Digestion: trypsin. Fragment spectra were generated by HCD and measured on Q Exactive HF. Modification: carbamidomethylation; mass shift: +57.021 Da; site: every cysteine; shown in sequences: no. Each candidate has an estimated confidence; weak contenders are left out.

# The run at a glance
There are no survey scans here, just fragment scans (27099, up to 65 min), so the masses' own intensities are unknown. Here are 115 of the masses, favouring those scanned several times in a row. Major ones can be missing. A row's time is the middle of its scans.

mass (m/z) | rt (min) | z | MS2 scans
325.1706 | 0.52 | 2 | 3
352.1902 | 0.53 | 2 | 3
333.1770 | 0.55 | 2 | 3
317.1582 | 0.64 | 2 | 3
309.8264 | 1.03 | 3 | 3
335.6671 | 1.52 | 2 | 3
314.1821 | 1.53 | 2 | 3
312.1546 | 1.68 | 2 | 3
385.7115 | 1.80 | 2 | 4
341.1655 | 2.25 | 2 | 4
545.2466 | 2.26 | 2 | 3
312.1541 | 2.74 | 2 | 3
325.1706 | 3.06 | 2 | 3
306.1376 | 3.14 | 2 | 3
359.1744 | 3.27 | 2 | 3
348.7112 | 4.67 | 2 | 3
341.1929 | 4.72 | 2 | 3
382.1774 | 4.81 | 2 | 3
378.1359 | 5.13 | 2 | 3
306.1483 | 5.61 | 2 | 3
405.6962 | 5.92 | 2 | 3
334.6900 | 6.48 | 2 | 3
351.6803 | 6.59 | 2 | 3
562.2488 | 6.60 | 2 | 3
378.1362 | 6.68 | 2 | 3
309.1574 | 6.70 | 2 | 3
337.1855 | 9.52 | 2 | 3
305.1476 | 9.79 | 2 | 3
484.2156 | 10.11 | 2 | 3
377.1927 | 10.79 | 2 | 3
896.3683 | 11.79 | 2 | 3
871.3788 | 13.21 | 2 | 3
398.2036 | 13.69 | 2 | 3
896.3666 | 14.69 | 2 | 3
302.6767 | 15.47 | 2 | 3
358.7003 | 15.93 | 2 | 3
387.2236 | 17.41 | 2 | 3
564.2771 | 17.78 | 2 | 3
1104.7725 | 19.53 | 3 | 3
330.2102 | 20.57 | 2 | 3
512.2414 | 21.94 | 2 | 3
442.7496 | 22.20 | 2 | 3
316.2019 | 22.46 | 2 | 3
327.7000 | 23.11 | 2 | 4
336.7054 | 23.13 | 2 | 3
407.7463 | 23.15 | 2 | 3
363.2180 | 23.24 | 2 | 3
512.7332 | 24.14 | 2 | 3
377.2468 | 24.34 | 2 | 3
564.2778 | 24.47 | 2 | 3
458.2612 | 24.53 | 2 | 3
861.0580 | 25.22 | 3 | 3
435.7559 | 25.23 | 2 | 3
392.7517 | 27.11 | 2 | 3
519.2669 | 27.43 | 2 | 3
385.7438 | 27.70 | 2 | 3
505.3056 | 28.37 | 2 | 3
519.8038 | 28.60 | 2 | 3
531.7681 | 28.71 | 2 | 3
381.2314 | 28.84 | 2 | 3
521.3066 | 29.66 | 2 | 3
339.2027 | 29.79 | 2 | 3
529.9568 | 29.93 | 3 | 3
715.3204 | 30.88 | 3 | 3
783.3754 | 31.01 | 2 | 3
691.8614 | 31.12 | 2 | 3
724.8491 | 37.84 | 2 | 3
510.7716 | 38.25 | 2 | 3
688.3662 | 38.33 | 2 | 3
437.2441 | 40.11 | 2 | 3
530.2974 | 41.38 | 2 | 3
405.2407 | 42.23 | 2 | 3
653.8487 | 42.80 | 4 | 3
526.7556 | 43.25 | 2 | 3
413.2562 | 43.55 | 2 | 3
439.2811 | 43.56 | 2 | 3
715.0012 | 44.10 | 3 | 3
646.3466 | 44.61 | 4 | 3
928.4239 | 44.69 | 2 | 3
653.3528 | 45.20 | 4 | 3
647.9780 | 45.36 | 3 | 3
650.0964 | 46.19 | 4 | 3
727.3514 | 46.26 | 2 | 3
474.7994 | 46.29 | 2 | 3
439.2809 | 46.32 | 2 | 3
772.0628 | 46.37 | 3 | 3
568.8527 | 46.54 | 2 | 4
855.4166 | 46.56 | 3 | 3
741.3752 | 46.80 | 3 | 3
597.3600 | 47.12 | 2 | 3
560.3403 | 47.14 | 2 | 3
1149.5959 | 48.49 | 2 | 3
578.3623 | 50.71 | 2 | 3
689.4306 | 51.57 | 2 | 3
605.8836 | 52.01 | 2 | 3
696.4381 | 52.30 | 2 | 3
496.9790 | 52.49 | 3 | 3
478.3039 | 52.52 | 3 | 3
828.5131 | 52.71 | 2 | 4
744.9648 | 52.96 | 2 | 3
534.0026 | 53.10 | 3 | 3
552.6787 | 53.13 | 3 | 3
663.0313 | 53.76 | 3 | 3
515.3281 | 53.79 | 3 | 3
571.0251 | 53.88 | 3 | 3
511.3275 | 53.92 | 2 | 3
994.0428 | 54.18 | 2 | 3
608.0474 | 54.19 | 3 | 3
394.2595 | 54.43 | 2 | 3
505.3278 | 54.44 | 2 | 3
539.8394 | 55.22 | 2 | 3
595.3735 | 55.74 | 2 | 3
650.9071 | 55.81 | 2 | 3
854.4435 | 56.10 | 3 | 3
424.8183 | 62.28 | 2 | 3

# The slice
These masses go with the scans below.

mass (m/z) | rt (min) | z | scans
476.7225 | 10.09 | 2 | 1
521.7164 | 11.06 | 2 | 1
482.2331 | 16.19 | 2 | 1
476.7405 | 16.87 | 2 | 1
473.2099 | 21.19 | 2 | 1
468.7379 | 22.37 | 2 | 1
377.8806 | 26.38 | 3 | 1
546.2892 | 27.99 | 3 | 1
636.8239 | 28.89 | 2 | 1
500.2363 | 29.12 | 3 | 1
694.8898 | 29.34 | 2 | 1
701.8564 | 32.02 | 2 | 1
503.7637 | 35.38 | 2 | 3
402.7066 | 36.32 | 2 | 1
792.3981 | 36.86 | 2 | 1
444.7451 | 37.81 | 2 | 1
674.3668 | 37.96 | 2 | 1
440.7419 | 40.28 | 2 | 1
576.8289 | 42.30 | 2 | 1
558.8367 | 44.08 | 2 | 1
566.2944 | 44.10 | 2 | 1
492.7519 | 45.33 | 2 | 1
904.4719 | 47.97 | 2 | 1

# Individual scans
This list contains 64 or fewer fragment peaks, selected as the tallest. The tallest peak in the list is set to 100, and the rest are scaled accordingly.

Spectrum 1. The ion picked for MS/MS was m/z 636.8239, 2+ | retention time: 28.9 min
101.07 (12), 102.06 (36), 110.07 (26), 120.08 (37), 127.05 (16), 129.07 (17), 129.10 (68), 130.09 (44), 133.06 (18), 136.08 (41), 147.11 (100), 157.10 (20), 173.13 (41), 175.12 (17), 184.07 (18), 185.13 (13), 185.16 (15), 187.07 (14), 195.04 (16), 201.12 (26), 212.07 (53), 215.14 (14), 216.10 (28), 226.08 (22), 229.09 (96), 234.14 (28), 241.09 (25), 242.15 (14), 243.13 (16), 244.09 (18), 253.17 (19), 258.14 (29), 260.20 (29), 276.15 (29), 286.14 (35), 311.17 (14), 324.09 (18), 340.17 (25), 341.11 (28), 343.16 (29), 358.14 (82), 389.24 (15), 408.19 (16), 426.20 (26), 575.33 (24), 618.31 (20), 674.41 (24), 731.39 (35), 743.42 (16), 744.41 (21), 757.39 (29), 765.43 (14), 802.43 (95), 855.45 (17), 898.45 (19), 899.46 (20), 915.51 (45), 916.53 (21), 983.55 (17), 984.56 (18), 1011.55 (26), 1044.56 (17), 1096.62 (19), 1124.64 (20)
Interpreted peaks: y1 +K at 147.11, y2 +E at 276.15, y3 +I at 389.24, y5 +ND at 618.31, y6 +I at 731.39, y7 +A at 802.43, y8 +I at 915.51, y9 +E at 1044.56, b2 +NN at 229.09, b3 +E at 358.14, y1-18 at 129.10, y1-17 at 130.09, y2-18 at 258.14, b2-17 at 212.07, b3-17 at 341.11, int. IND at 343.16, imm. E at 102.06
Rank 1: NNEIAINDIEK - 0.99

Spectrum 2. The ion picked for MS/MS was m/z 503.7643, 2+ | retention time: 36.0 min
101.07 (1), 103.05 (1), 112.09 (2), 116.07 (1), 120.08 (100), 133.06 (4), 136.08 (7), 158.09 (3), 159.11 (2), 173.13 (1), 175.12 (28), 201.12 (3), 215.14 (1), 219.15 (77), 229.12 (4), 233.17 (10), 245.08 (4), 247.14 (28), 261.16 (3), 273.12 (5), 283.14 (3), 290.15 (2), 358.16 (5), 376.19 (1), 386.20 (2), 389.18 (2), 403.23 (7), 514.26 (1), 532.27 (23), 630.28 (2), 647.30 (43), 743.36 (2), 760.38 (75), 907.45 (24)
Interpreted peaks: y1 +R at 175.12, y2 +D at 290.15, y3 +I at 403.23, y4 +E at 532.27, y5 +D at 647.30, y6 +L at 760.38, y7 +F at 907.45, b2 +VF at 247.14, y1-17 at 158.09, y2-17 at 273.12, y3-17 at 386.20, y4-18 at 514.26, y5-17 at 630.28, y6-17 at 743.36, a2 at 219.15, int. LD-28 at 201.12, int. LD at 229.12, int. FL-28 at 233.17, int. DE at 245.08, int. FL at 261.16, int. LDE at 358.16, int. FLD at 376.19, imm. R-17 at 112.09, imm. F at 120.08
Rank 1: VFLDEIDR - 0.99

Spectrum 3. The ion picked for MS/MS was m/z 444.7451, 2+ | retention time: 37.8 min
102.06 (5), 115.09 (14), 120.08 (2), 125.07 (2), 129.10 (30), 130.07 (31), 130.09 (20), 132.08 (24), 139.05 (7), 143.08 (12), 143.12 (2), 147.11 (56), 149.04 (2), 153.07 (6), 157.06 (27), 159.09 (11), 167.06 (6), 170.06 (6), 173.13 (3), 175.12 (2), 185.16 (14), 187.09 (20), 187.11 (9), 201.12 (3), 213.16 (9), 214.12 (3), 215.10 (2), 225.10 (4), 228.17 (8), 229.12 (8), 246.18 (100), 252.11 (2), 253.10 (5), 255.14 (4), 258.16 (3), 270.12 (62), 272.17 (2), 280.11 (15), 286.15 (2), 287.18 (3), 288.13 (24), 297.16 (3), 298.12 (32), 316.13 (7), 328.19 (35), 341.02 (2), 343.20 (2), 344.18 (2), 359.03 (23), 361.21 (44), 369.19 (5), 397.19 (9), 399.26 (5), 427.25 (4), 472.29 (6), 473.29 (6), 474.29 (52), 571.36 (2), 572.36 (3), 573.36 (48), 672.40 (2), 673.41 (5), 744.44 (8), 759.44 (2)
Interpreted peaks: y1 +K at 147.11, y2 +V at 246.18, y3 +D at 361.21, y4 +I at 474.29, y5 +V at 573.36, y5^2+ at 287.18, y6 +W at 759.44, b2 +EW at 316.13, y1-18 at 129.10, y1-17 at 130.09, y2-18 at 228.17, y3-18 at 343.20, y3-17 at 344.18, b2-18 at 298.12, b3-18 at 397.19, a1 at 102.06, a2 at 288.13, int. VI-28 at 185.16, int. DV-28 at 187.11, int. ID-28 at 201.12, int. VI at 213.16, int. DV at 215.10, int. ID at 229.12, int. WV-28 at 258.16, int. WV at 286.15, int. VID at 328.19, int. VIDV at 427.25, imm. W at 159.09
Rank 1: EWVIDVK - 0.99

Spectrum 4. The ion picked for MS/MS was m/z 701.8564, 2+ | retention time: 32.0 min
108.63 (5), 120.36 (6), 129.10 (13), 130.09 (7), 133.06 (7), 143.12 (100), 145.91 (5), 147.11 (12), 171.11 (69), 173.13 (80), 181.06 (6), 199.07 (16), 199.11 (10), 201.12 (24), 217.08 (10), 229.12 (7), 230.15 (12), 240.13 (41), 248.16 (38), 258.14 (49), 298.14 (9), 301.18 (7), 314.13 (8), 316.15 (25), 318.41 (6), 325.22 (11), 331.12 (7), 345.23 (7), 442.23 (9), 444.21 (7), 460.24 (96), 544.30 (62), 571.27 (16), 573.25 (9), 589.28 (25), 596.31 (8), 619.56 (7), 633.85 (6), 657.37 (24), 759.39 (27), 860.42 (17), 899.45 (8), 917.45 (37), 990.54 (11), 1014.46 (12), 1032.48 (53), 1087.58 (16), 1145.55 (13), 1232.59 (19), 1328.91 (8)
Interpreted peaks: y1 +K at 147.11, y2 +T at 248.16, y4 +PD at 460.24, y5 +E at 589.28, y7 +GI at 759.39, y8 +T at 860.42, y9 +G at 917.45, y10 +D at 1032.48, y11 +I at 1145.55, y12 +S at 1232.59, b2 +GI at 171.11, b3 +S at 258.14, y1-18 at 129.10, y1-17 at 130.09, y4-18 at 442.23, y5-18 at 571.27, y9-18 at 899.45, y10-18 at 1014.46, b3-18 at 240.13, a2 at 143.12, a3 at 230.15, int. IS-28 at 173.13, int. DT-18 at 199.07, int. IS at 201.12, int. DT at 217.08, int. ID at 229.12, int. SID-18 at 298.14, int. PDT at 314.13, int. SID at 316.15, int. DGTG at 331.12
Rank 1: GISIDGTGIEPDTK - 0.99

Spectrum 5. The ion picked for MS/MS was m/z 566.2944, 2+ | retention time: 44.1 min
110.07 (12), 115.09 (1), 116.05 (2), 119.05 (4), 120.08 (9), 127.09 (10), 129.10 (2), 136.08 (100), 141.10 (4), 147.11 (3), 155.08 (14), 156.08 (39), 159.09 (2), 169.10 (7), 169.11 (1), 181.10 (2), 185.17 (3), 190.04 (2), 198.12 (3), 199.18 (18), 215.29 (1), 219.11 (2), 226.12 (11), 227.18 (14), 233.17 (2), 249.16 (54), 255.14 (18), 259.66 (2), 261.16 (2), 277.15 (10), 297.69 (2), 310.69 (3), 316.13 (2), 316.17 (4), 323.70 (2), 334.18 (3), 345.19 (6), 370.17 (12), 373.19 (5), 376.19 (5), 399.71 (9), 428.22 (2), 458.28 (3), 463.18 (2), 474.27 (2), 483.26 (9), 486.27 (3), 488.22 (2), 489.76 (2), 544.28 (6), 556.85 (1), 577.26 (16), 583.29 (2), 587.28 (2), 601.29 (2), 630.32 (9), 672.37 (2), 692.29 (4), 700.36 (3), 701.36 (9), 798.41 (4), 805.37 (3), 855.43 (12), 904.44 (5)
Interpreted peaks: y1 +H at 156.08, y2 +V at 255.14, y3 +D at 370.17, y4 +I at 483.26, y5 +F at 630.32, y6 +A at 701.36, y7 +P at 798.41, y7^2+ at 399.71, y8 +G at 855.43, y8^2+ at 428.22, b2 +YL at 277.15, b3 +G at 334.18, b3-18 at 316.17, a2 at 249.16, int. GP-28 at 127.09, int. PA-28 at 141.10, int. GP at 155.08, int. PA at 169.10, int. AF at 219.11, int. GPA at 226.12, int. FI-28 at 233.17, int. FI at 261.16, int. GPAF at 373.19, int. FID at 376.19, int. PAFID at 544.28, imm. H at 110.07, imm. F at 120.08, imm. Y at 136.08
Rank 1: YLGPAFIDVH - 0.99

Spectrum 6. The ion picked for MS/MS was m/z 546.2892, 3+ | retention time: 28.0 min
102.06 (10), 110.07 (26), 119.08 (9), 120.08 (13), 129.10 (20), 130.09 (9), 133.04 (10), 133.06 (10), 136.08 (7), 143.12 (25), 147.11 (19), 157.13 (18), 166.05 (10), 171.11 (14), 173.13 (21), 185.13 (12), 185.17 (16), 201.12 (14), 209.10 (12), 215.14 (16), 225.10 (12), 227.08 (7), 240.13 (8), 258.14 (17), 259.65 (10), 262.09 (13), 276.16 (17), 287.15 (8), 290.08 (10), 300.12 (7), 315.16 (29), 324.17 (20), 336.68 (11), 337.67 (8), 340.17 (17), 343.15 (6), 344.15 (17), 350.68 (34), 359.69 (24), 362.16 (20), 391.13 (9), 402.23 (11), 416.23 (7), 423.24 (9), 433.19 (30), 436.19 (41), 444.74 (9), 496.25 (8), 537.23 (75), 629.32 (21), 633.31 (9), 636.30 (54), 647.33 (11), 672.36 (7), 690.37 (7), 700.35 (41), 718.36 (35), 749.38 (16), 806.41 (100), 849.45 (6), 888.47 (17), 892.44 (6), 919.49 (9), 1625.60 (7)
Interpreted peaks: y1 +K at 147.11, y2 +E at 276.16, y3 +C at 436.19, y4 +T at 537.23, y5 +V at 636.30, y6 +L at 749.38, y7 +G at 806.41, y8 +I at 919.49, b2 +SH at 225.10, b3 +H at 362.16, b4 +A at 433.19, b6 +LT at 647.33, b6^2+ at 324.17, b7 +A at 718.36, b7^2+ at 359.69, b8^2+ +I at 416.23, b9 +G at 888.47, b9^2+ at 444.74, y1-18 at 129.10, y1-17 at 130.09, y2-18 at 258.14, b3-18 at 344.15, b6-18 at 629.32, b6-18^2+ at 315.16, b7-18 at 700.35, b7-18^2+ at 350.68, b13-18^2+ at 672.36, a7 at 690.37, int. IG-28 at 143.12, int. AL-28 at 157.13, int. IG at 171.11, int. VT-28 at 173.13, int. AL at 185.13, int. VT at 201.12, int. HA at 209.10, int. LT at 215.14, int. TC at 262.09, int. CE at 290.08, int. TCE at 391.13, int. HALT at 423.24, imm. E at 102.06, imm. H at 110.07, imm. C(cam) at 133.04
Rank 1: SHHALTAIGLVTCEK - 0.99

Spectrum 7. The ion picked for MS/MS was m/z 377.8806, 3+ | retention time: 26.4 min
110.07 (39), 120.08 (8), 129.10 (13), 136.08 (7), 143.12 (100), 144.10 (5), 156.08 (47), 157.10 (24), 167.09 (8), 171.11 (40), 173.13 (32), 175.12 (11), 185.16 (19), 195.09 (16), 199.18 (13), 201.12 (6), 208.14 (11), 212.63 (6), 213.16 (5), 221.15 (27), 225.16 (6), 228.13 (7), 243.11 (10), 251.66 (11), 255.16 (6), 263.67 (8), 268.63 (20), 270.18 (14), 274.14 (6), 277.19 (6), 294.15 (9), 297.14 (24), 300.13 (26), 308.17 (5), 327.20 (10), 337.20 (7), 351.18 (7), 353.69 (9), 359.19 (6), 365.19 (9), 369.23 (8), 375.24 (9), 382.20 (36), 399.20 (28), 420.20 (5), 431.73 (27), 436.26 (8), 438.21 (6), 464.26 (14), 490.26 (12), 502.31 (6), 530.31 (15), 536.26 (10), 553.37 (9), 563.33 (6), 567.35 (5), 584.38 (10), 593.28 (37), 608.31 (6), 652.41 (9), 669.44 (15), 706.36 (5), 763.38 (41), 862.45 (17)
Interpreted peaks: y1 +H at 156.08, y2 +S at 243.11, y3 +G at 300.13, y4 +V at 399.20, y5 +H at 536.26, y5^2+ at 268.63, y6 +G at 593.28, y6^2+ at 297.14, y7 +I at 706.36, y7^2+ at 353.69, y8 +G at 763.38, y8^2+ at 382.20, y9 +V at 862.45, y9^2+ at 431.73, b2 +VG at 157.10, b3 +I at 270.18, b10-18^2+ at 436.26, a2 at 129.10, int. GI-28 at 143.12, int. GH-28 at 167.09, int. GI at 171.11, int. IV-28 at 185.16, int. GH at 195.09, int. IV at 213.16, int. GIG at 228.13, int. GHV at 294.15, int. IGH at 308.17, int. GIVG at 327.20, int. GHVG at 351.18, int. GIGH at 365.19, imm. H at 110.07
Rank 1: VGIVGIGHVGSH - 0.99

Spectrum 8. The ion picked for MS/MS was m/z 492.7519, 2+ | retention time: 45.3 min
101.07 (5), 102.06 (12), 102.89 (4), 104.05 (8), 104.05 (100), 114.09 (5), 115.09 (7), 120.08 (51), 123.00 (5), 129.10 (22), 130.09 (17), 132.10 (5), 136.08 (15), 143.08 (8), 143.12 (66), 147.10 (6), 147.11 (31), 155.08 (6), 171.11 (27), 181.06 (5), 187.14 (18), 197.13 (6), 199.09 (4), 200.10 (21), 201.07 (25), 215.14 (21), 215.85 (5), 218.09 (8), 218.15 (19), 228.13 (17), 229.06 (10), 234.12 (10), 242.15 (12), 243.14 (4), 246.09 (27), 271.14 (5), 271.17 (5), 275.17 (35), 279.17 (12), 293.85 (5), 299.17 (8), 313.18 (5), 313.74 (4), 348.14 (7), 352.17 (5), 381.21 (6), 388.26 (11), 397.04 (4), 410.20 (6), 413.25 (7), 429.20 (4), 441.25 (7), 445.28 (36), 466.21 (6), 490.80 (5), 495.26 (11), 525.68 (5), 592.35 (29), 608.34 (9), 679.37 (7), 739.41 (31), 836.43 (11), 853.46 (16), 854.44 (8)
Interpreted peaks: y1 +K at 147.11, y2 +A at 218.15, y3 +G at 275.17, y4 +I at 388.26, y5 +G at 445.28, y6 +F at 592.35, y7 +F at 739.41, y8 +N at 853.46, b2 +MN at 246.09, y1-18 at 129.10, y1-17 at 130.09, y8-17 at 836.43, b2-17 at 229.06, a2 at 218.09, int. GI-28 at 143.12, int. GI at 171.11, int. GIG at 228.13, int. IGA at 242.15, int. GIGA at 299.17, int. FFG at 352.17, int. NFFG at 466.21, imm. M at 104.05, imm. F at 120.08
Rank 1: MNFFGIGAK - 0.99

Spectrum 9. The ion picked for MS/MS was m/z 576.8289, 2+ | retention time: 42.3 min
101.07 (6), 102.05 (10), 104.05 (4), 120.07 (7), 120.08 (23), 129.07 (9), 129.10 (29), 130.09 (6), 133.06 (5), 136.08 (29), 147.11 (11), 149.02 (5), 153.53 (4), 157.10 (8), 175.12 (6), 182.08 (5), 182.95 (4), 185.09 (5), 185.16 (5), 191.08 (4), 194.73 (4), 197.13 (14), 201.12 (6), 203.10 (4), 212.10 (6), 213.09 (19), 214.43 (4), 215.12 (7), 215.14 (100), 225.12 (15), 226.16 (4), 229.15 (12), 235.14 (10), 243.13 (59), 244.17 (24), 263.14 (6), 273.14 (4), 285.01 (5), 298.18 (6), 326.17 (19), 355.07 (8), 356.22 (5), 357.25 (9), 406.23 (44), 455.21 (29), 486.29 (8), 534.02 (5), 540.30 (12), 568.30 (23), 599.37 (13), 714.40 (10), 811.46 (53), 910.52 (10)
Interpreted peaks: y1 +K at 147.11, y2 +P at 244.17, y3 +L at 357.25, y4 +E at 486.29, y5 +I at 599.37, y6 +D at 714.40, y7 +P at 811.46, y7^2+ at 406.23, y8 +V at 910.52, b2 +EI at 243.13, y1-18 at 129.10, y1-17 at 130.09, b2-18 at 225.12, a1 at 102.05, a2 at 215.14, int. PD-28 at 185.09, int. VP at 197.13, int. PD at 213.09, int. PDI at 326.17, int. IEL at 356.22, int. PDIE at 455.21, int. PDIEL at 568.30
Rank 1: EIVPDIELPK - 0.99

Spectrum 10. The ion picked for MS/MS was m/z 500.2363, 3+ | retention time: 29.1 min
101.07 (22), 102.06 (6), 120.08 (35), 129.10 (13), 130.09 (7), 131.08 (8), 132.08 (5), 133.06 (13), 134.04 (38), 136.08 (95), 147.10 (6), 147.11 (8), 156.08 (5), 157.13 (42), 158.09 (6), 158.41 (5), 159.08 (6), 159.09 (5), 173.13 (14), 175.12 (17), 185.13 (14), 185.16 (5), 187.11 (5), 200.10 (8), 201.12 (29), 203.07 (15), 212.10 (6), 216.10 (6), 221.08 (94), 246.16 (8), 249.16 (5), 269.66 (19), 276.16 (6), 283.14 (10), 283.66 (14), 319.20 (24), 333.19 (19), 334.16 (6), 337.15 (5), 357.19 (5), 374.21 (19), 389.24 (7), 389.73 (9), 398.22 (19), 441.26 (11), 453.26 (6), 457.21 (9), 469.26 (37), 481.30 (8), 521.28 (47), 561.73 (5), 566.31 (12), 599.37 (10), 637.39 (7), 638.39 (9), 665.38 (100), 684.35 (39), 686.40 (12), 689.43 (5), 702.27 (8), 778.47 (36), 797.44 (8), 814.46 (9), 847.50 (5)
Interpreted peaks: y1 +R at 175.12, y2 +A at 246.16, y3 +Q at 374.21, y4 +F at 521.28, y5 +Y at 684.35, b2 +GT at 159.08, b7 at 702.27, y1-17 at 158.09, y3-17 at 357.19, b3-18 at 212.10, a2 at 131.08, imm. Q at 101.07, imm. F at 120.08, imm. Y at 136.08
Rank 1: GTAQNDDIYFQAR - 0.99

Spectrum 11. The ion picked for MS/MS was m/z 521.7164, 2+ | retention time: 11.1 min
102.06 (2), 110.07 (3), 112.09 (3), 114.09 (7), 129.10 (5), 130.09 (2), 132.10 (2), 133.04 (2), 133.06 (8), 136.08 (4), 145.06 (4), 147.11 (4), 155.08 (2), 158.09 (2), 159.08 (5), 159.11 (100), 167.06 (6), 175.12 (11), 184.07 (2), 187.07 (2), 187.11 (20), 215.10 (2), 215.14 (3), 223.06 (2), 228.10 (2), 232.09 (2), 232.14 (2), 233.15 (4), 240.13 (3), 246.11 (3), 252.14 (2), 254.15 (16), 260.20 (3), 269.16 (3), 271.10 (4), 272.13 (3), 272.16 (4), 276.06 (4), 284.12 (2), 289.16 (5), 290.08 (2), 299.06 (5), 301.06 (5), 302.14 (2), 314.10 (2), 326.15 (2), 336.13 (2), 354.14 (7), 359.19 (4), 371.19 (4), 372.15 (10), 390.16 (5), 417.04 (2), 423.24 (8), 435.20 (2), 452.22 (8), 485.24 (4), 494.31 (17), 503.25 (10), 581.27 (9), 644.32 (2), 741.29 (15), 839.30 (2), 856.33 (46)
Interpreted peaks: y1 +R at 175.12, y2 +N at 289.16, y3 +Y at 452.22, y4 +E at 581.27, y6 +DC at 856.33, b2 +SV at 187.11, b3 +D at 302.14, y1-17 at 158.09, y2-17 at 272.13, y3-17 at 435.20, y6-17 at 839.30, b3-18 at 284.12, a2 at 159.11, int. VD at 215.10, int. DC at 276.06, int. CE at 290.08, imm. E at 102.06, imm. R-17 at 112.09, imm. C(cam) at 133.04, imm. Y at 136.08
Rank 1: SVDCEYNR - 0.99

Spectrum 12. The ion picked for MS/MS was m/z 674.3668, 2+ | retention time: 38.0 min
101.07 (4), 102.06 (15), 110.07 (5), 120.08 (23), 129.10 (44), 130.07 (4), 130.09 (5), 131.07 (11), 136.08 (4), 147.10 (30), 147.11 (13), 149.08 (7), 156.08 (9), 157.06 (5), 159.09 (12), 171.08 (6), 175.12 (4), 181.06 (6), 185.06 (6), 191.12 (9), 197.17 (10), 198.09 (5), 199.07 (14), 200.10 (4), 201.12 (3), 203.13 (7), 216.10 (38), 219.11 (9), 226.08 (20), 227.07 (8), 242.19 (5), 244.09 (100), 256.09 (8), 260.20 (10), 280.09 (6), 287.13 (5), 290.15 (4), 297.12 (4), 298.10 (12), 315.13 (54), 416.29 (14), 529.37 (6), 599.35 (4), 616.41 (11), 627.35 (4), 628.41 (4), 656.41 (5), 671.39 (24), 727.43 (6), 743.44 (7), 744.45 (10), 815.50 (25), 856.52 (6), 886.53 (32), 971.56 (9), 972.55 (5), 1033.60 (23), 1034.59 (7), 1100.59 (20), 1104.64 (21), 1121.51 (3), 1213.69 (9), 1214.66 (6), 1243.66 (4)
Interpreted peaks: y1 +K at 147.11, y2 +I at 260.20, y4 +GV at 416.29, y5 +L at 529.37, y6 +S at 616.41, y7 +Q at 744.45, y8 +A at 815.50, y9 +A at 886.53, y10 +F at 1033.60, y11 +A at 1104.64, b2 +NE at 244.09, b3 +A at 315.13, y1-18 at 129.10, y1-17 at 130.09, y2-18 at 242.19, y7-17 at 727.43, b2-18 at 226.08, b2-17 at 227.07, b3-18 at 297.12, b3-17 at 298.10, a2 at 216.10, a3 at 287.13, int. AF-28 at 191.12, int. AQ at 200.10, int. SL at 201.12, int. AF at 219.11, int. AFA at 290.15, imm. Q at 101.07, imm. E at 102.06, imm. F at 120.08
Rank 1: NEAFAAQSLGVIK - 0.99

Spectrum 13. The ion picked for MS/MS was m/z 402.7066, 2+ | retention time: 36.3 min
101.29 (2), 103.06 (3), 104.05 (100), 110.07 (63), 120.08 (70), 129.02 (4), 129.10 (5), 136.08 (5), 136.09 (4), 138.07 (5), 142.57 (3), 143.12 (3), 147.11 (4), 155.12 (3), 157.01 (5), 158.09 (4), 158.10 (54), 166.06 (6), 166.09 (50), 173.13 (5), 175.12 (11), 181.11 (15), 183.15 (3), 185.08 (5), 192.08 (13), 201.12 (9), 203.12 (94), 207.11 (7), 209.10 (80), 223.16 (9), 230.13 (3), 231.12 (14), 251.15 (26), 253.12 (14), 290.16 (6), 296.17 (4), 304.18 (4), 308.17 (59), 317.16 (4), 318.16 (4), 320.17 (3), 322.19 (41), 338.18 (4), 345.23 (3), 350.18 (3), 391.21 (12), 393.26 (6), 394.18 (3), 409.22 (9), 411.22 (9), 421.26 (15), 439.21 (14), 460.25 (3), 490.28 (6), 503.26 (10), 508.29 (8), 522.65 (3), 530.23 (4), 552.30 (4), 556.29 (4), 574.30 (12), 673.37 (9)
Interpreted peaks: y1 +F at 166.09, y2 +S at 253.12, y4 +HL at 503.26, y5 +A at 574.30, y6 +V at 673.37, b2 +MV at 231.12, b4 +AH at 439.21, b5 +L at 552.30, b6^2+ +S at 320.17, y5-18 at 556.29, a2 at 203.12, a4 at 411.22, int. LS-28 at 173.13, int. AH-28 at 181.11, int. LS at 201.12, int. AH at 209.10, int. HL-28 at 223.16, int. HL at 251.15, int. VAH at 308.17, int. AHL at 322.19, int. HLS at 338.18, int. AHLS at 409.22, int. VAHL at 421.26, imm. M at 104.05, imm. H at 110.07, imm. F at 120.08
Rank 1: MVAHLSF - 0.99

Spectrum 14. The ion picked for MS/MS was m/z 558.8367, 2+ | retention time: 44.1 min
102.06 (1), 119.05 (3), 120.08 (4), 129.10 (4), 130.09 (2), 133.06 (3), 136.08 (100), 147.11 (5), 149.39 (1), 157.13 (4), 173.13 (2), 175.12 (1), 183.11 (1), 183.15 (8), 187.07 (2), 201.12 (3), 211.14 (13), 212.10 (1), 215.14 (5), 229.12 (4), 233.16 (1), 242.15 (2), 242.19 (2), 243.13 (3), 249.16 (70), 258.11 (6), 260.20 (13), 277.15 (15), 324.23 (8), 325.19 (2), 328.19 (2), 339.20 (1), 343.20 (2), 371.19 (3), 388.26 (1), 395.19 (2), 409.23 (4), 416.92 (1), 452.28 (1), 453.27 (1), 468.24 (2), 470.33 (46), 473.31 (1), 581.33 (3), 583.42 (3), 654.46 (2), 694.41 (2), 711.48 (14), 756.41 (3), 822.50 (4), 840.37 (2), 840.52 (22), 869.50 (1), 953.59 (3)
Interpreted peaks: y1 +K at 147.11, y2 +L at 260.20, y4 +PI at 470.33, y5 +I at 583.42, y6 +A at 654.46, y7 +G at 711.48, y8 +E at 840.52, y9 +L at 953.59, b2 +YL at 277.15, y1-18 at 129.10, y1-17 at 130.09, y2-18 at 242.19, y8-18 at 822.50, a2 at 249.16, int. IP-28 at 183.15, int. EG at 187.07, int. IP at 211.14, int. LE-28 at 215.14, int. GAI at 242.15, int. LE at 243.13, int. EGA at 258.11, int. IPI at 324.23, int. GAIP at 339.20, int. LEGA at 371.19, imm. E at 102.06, imm. Y at 136.08
Rank 1: YLEGAIPILK - 0.99

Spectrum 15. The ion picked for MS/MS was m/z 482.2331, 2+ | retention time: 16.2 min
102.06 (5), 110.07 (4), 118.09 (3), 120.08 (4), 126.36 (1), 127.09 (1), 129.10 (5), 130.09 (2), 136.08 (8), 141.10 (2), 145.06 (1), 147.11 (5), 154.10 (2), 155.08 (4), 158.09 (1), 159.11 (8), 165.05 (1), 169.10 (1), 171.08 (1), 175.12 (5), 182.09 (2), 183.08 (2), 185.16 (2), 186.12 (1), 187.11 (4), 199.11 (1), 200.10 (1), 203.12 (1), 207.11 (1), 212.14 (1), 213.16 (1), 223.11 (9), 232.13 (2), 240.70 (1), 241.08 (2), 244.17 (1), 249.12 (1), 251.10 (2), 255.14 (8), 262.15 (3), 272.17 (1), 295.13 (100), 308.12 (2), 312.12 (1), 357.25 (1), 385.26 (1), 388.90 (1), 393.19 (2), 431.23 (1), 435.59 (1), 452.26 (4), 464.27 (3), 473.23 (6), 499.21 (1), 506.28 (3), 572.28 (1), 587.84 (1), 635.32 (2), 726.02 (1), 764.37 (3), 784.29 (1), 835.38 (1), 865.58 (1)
Interpreted peaks: y1 +R at 175.12, y2 +S at 262.15, y3 +M at 393.19, y4 +L at 506.28, y5 +E at 635.32, y6 +E at 764.37, b2 +QA at 200.10, y1-17 at 158.09, b2-18 at 182.09, b2-17 at 183.08, b3-17 at 312.12, prec-18^2+ at 473.23, imm. E at 102.06
Rank 1: QAEELMSR - 0.90

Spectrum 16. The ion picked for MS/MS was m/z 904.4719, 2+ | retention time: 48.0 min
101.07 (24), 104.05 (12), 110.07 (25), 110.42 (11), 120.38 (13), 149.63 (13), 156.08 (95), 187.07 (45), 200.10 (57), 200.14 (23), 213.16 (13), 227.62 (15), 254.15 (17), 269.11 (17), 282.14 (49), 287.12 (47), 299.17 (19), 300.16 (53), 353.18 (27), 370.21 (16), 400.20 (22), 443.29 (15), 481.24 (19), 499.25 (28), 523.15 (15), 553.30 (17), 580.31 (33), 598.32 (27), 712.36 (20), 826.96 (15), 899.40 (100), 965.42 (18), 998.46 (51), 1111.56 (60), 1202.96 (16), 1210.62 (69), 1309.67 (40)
Interpreted peaks: y1 +H at 156.08, y2 +M at 287.12, y3 +I at 400.20, y8 at 899.40, y9 +V at 998.46, y10 +L at 1111.56, y11 +V at 1210.62, y12 +V at 1309.67, b2 +EG at 187.07, b3 +L at 300.16, b5 +AQ at 499.25, b6 +V at 598.32, y2-18 at 269.11, b3-18 at 282.14, b4-18 at 353.18, b5-18 at 481.24, b6-18 at 580.31, int. AQ at 200.10, int. VL at 213.16, int. AQV at 299.17, int. GLAQ at 370.21, imm. Q at 101.07, imm. M at 104.05, imm. H at 110.07
Rank 1: EGLAQVVLVGNQEAIMH - 0.99

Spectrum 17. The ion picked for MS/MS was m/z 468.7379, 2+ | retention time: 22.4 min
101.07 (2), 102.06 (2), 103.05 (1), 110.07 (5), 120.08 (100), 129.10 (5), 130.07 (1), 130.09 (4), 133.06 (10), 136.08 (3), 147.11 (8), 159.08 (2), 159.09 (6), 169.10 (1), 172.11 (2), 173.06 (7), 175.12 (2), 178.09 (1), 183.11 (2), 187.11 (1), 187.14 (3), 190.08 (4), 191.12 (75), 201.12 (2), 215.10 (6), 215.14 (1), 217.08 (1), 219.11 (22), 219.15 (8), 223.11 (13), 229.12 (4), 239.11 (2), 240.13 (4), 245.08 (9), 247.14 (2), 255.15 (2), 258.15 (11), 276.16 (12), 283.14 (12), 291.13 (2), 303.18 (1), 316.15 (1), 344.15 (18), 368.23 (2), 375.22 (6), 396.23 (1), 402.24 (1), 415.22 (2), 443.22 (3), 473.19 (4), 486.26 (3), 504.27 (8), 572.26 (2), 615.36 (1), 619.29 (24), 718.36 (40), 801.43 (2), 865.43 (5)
Interpreted peaks: y1 +K at 147.11, y2 +E at 276.16, y3 +V at 375.22, y4 +E at 504.27, y5 +D at 619.29, y6 +V at 718.36, y7 +F at 865.43, b2 +AF at 219.11, y1-18 at 129.10, y1-17 at 130.09, y2-18 at 258.15, y4-18 at 486.26, a2 at 191.12, int. VD-28 at 187.11, int. EV-28 at 201.12, int. VD at 215.10, int. DE-28 at 217.08, int. FV-28 at 219.15, int. EV at 229.12, int. DE at 245.08, int. FV at 247.14, int. VDE at 344.15, int. VDEV at 443.22, int. DEVE at 473.19, imm. E at 102.06, imm. F at 120.08
Rank 1: AFVDEVEK - 0.99

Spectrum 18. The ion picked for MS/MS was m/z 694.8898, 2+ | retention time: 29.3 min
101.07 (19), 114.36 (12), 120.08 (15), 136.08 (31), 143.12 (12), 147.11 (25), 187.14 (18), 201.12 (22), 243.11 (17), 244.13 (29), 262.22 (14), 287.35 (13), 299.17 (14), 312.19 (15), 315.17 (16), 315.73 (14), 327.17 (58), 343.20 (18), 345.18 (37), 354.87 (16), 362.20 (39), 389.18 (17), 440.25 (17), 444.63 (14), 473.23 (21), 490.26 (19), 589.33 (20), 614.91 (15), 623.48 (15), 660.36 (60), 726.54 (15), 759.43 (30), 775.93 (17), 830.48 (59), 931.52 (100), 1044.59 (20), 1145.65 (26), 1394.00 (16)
Interpreted peaks: y1 +K at 147.11, y3 +NT at 362.20, y4 +Q at 490.26, y5 +V at 589.33, y6 +A at 660.36, y7 +V at 759.43, y8 +A at 830.48, y9 +T at 931.52, y10 +L at 1044.59, y11 +T at 1145.65, b3 +SGV at 244.13, b4 +T at 345.18, y4-17 at 473.23, b4-18 at 327.17, b5-18 at 440.25, int. VT at 201.12, int. QN at 243.11, int. TAVA at 343.20, imm. Q at 101.07
Rank 1: SGVTLTAVAVQNTK - 0.99

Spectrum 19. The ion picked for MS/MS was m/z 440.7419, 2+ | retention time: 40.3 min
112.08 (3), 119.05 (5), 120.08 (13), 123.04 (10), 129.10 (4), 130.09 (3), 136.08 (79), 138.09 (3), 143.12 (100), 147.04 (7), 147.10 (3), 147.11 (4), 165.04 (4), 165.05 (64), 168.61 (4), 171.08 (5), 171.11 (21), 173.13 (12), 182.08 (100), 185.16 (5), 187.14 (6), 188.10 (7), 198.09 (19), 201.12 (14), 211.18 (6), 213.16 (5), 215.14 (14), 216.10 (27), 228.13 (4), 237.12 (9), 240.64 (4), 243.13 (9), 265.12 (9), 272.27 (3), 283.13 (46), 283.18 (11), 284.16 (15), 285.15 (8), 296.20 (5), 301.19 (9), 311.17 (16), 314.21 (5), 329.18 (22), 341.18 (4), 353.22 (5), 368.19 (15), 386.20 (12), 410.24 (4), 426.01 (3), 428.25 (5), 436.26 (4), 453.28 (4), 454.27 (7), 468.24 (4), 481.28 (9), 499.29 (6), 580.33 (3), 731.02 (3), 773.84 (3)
Interpreted peaks: y1 +Y at 182.08, y2 +T at 283.13, b2 +GI at 171.11, b3 +N at 285.15, b4 +T at 386.20, b5 +L at 499.29, y2-18 at 265.12, b4-18 at 368.19, b5-18 at 481.28, a2 at 143.12, int. VT-28 at 173.13, int. LV-28 at 185.16, int. TL-28 at 187.14, int. NT-28 at 188.10, int. NT-18 at 198.09, int. VT at 201.12, int. LV at 213.16, int. TL at 215.14, int. NT at 216.10, int. IN at 228.13, int. TLV-18 at 296.20, int. INT-18 at 311.17, int. TLV at 314.21, int. INT at 329.18, int. NTLV at 428.25, imm. Y at 136.08
Rank 1: GINTLVTY - 0.99

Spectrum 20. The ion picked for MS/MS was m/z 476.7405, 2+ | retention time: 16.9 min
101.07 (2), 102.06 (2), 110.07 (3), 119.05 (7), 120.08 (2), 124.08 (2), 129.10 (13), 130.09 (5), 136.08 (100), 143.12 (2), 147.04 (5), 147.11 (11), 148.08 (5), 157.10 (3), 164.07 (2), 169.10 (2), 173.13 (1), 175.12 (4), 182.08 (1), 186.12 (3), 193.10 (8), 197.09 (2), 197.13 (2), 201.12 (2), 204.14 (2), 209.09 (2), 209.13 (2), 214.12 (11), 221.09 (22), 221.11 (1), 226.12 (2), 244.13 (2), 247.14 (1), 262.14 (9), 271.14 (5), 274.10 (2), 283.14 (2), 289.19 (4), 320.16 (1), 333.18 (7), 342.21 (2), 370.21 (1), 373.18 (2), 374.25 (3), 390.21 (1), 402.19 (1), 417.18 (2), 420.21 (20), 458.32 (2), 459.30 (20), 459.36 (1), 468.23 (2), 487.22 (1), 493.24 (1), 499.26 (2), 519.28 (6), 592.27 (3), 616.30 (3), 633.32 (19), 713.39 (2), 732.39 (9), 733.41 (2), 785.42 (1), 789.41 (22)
Interpreted peaks: y1 +K at 147.11, y2 +D at 262.14, y3 +A at 333.18, y4 +S at 420.21, y5 +V at 519.28, y6 +N at 633.32, y7 +V at 732.39, y8 +G at 789.41, b2 +YG at 221.09, b3 +V at 320.16, y1-18 at 129.10, y1-17 at 130.09, y2-18 at 244.13, y4-18 at 402.19, a2 at 193.10, prec-17^2+ at 468.23, int. GV at 157.10, int. VN-28 at 186.12, int. VN at 214.12, int. GVN at 271.14, int. SAD at 274.10, int. GVNV at 370.21, imm. Y at 136.08
Rank 1: YGVNVSADK - 0.99

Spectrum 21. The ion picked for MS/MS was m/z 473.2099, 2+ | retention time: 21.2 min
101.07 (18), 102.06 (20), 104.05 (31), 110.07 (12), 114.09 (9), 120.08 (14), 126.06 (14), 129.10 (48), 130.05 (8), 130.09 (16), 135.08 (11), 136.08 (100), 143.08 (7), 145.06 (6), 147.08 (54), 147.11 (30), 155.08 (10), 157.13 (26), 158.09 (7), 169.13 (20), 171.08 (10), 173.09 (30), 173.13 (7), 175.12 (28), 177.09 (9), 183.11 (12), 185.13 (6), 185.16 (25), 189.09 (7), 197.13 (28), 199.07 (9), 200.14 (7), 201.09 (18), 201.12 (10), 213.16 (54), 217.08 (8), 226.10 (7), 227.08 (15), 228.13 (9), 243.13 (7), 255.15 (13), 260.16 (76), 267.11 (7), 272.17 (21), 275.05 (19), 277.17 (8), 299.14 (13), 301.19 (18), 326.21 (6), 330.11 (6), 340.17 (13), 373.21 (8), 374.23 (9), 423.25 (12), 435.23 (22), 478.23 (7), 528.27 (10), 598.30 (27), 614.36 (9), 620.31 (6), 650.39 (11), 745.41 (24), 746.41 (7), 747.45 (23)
Interpreted peaks: y1 +R at 175.12, y2 +P at 272.17, y3 +Y at 435.23, y4 +Y at 598.30, b2 +ES at 217.08, y1-17 at 158.09, y2-17 at 255.15, b2-18 at 199.07, b3-18 at 330.11, a1 at 102.06, a2 at 189.09, imm. M at 104.05, imm. Y at 136.08
Rank 1: ESMYYPR - 0.85

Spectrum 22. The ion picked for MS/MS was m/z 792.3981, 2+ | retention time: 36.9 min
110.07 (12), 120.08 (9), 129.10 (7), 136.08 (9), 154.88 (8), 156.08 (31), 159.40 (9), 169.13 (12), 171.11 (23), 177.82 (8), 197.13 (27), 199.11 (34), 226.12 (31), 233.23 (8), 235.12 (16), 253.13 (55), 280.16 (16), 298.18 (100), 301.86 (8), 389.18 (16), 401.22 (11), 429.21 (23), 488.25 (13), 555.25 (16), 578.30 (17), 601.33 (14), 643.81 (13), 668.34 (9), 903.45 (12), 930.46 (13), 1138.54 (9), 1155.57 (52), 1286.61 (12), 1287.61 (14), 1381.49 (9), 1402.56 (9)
Interpreted peaks: y1 +H at 156.08, y2 +P at 253.13, y5 +SQS at 555.25, y6 +I at 668.34, y8 +YV at 930.46, y10 +PQ at 1155.57, y10^2+ at 578.30, y11 +M at 1286.61, y11^2+ at 643.81, b2 +TP at 199.11, b3 +V at 298.18, b4 +M at 429.21, y2-18 at 235.12, y10-17 at 1138.54, b3-18 at 280.16, a2 at 171.11, a4 at 401.22, int. PV-28 at 169.13, int. PV at 197.13, int. PQ at 226.12, int. PQY at 389.18, int. PQYV at 488.25, int. PQYVI at 601.33, imm. H at 110.07, imm. Y at 136.08, y11 isotope at 1287.61
Rank 1: TPVMPQYVISQSPH - 0.99

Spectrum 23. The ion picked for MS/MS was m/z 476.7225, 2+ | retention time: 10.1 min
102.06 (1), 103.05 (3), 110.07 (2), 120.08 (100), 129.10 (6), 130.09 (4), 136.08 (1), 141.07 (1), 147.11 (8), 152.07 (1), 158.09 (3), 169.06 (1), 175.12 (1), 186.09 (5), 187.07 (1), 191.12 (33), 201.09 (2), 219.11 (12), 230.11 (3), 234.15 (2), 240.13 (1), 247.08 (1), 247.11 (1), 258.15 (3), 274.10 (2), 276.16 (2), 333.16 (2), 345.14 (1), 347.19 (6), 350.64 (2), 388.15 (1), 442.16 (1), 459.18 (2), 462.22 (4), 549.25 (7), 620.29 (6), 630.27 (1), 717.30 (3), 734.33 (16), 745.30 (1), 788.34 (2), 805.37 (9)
Interpreted peaks: y1 +K at 147.11, y2 +E at 276.16, y3 +A at 347.19, y4 +D at 462.22, y5 +S at 549.25, y6 +A at 620.29, y7 +N at 734.33, y8 +A at 805.37, b2 +FA at 219.11, b3 +N at 333.16, y1-18 at 129.10, y1-17 at 130.09, y2-18 at 258.15, y7-17 at 717.30, y8-17 at 788.34, a2 at 191.12, int. AN-28 at 158.09, int. AN at 186.09, int. DA at 187.07, int. AE at 201.09, int. ASD at 274.10, int. ASDA at 345.14, int. NASD at 388.15, imm. E at 102.06, imm. F at 120.08
Rank 1: FANASDAEK - 0.99

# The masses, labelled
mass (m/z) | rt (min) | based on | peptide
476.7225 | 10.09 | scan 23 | FANASDAEK
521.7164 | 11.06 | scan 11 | SVDCEYNR
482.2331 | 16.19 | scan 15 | QAEELMSR
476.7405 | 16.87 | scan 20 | YGVNVSADK
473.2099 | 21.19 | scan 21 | ESMYYPR
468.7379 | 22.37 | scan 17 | AFVDEVEK
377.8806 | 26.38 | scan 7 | VGIVGIGHVGSH
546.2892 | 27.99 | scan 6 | SHHALTAIGLVTCEK
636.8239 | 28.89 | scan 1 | NNEIAINDIEK
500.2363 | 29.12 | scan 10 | GTAQNDDIYFQAR
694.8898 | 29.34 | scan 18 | SGVTLTAVAVQNTK
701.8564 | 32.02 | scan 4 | GISIDGTGIEPDTK
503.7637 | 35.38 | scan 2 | VFLDEIDR
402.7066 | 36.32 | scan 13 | MVAHLSF
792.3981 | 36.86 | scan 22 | TPVMPQYVISQSPH
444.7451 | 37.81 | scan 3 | EWVIDVK
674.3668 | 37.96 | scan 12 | NEAFAAQSLGVIK
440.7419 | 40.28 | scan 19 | GINTLVTY
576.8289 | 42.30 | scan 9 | EIVPDIELPK
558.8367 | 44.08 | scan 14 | YLEGAIPILK
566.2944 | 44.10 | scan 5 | YLGPAFIDVH
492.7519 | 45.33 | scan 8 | MNFFGIGAK
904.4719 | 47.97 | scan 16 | EGLAQVVLVGNQEAIMH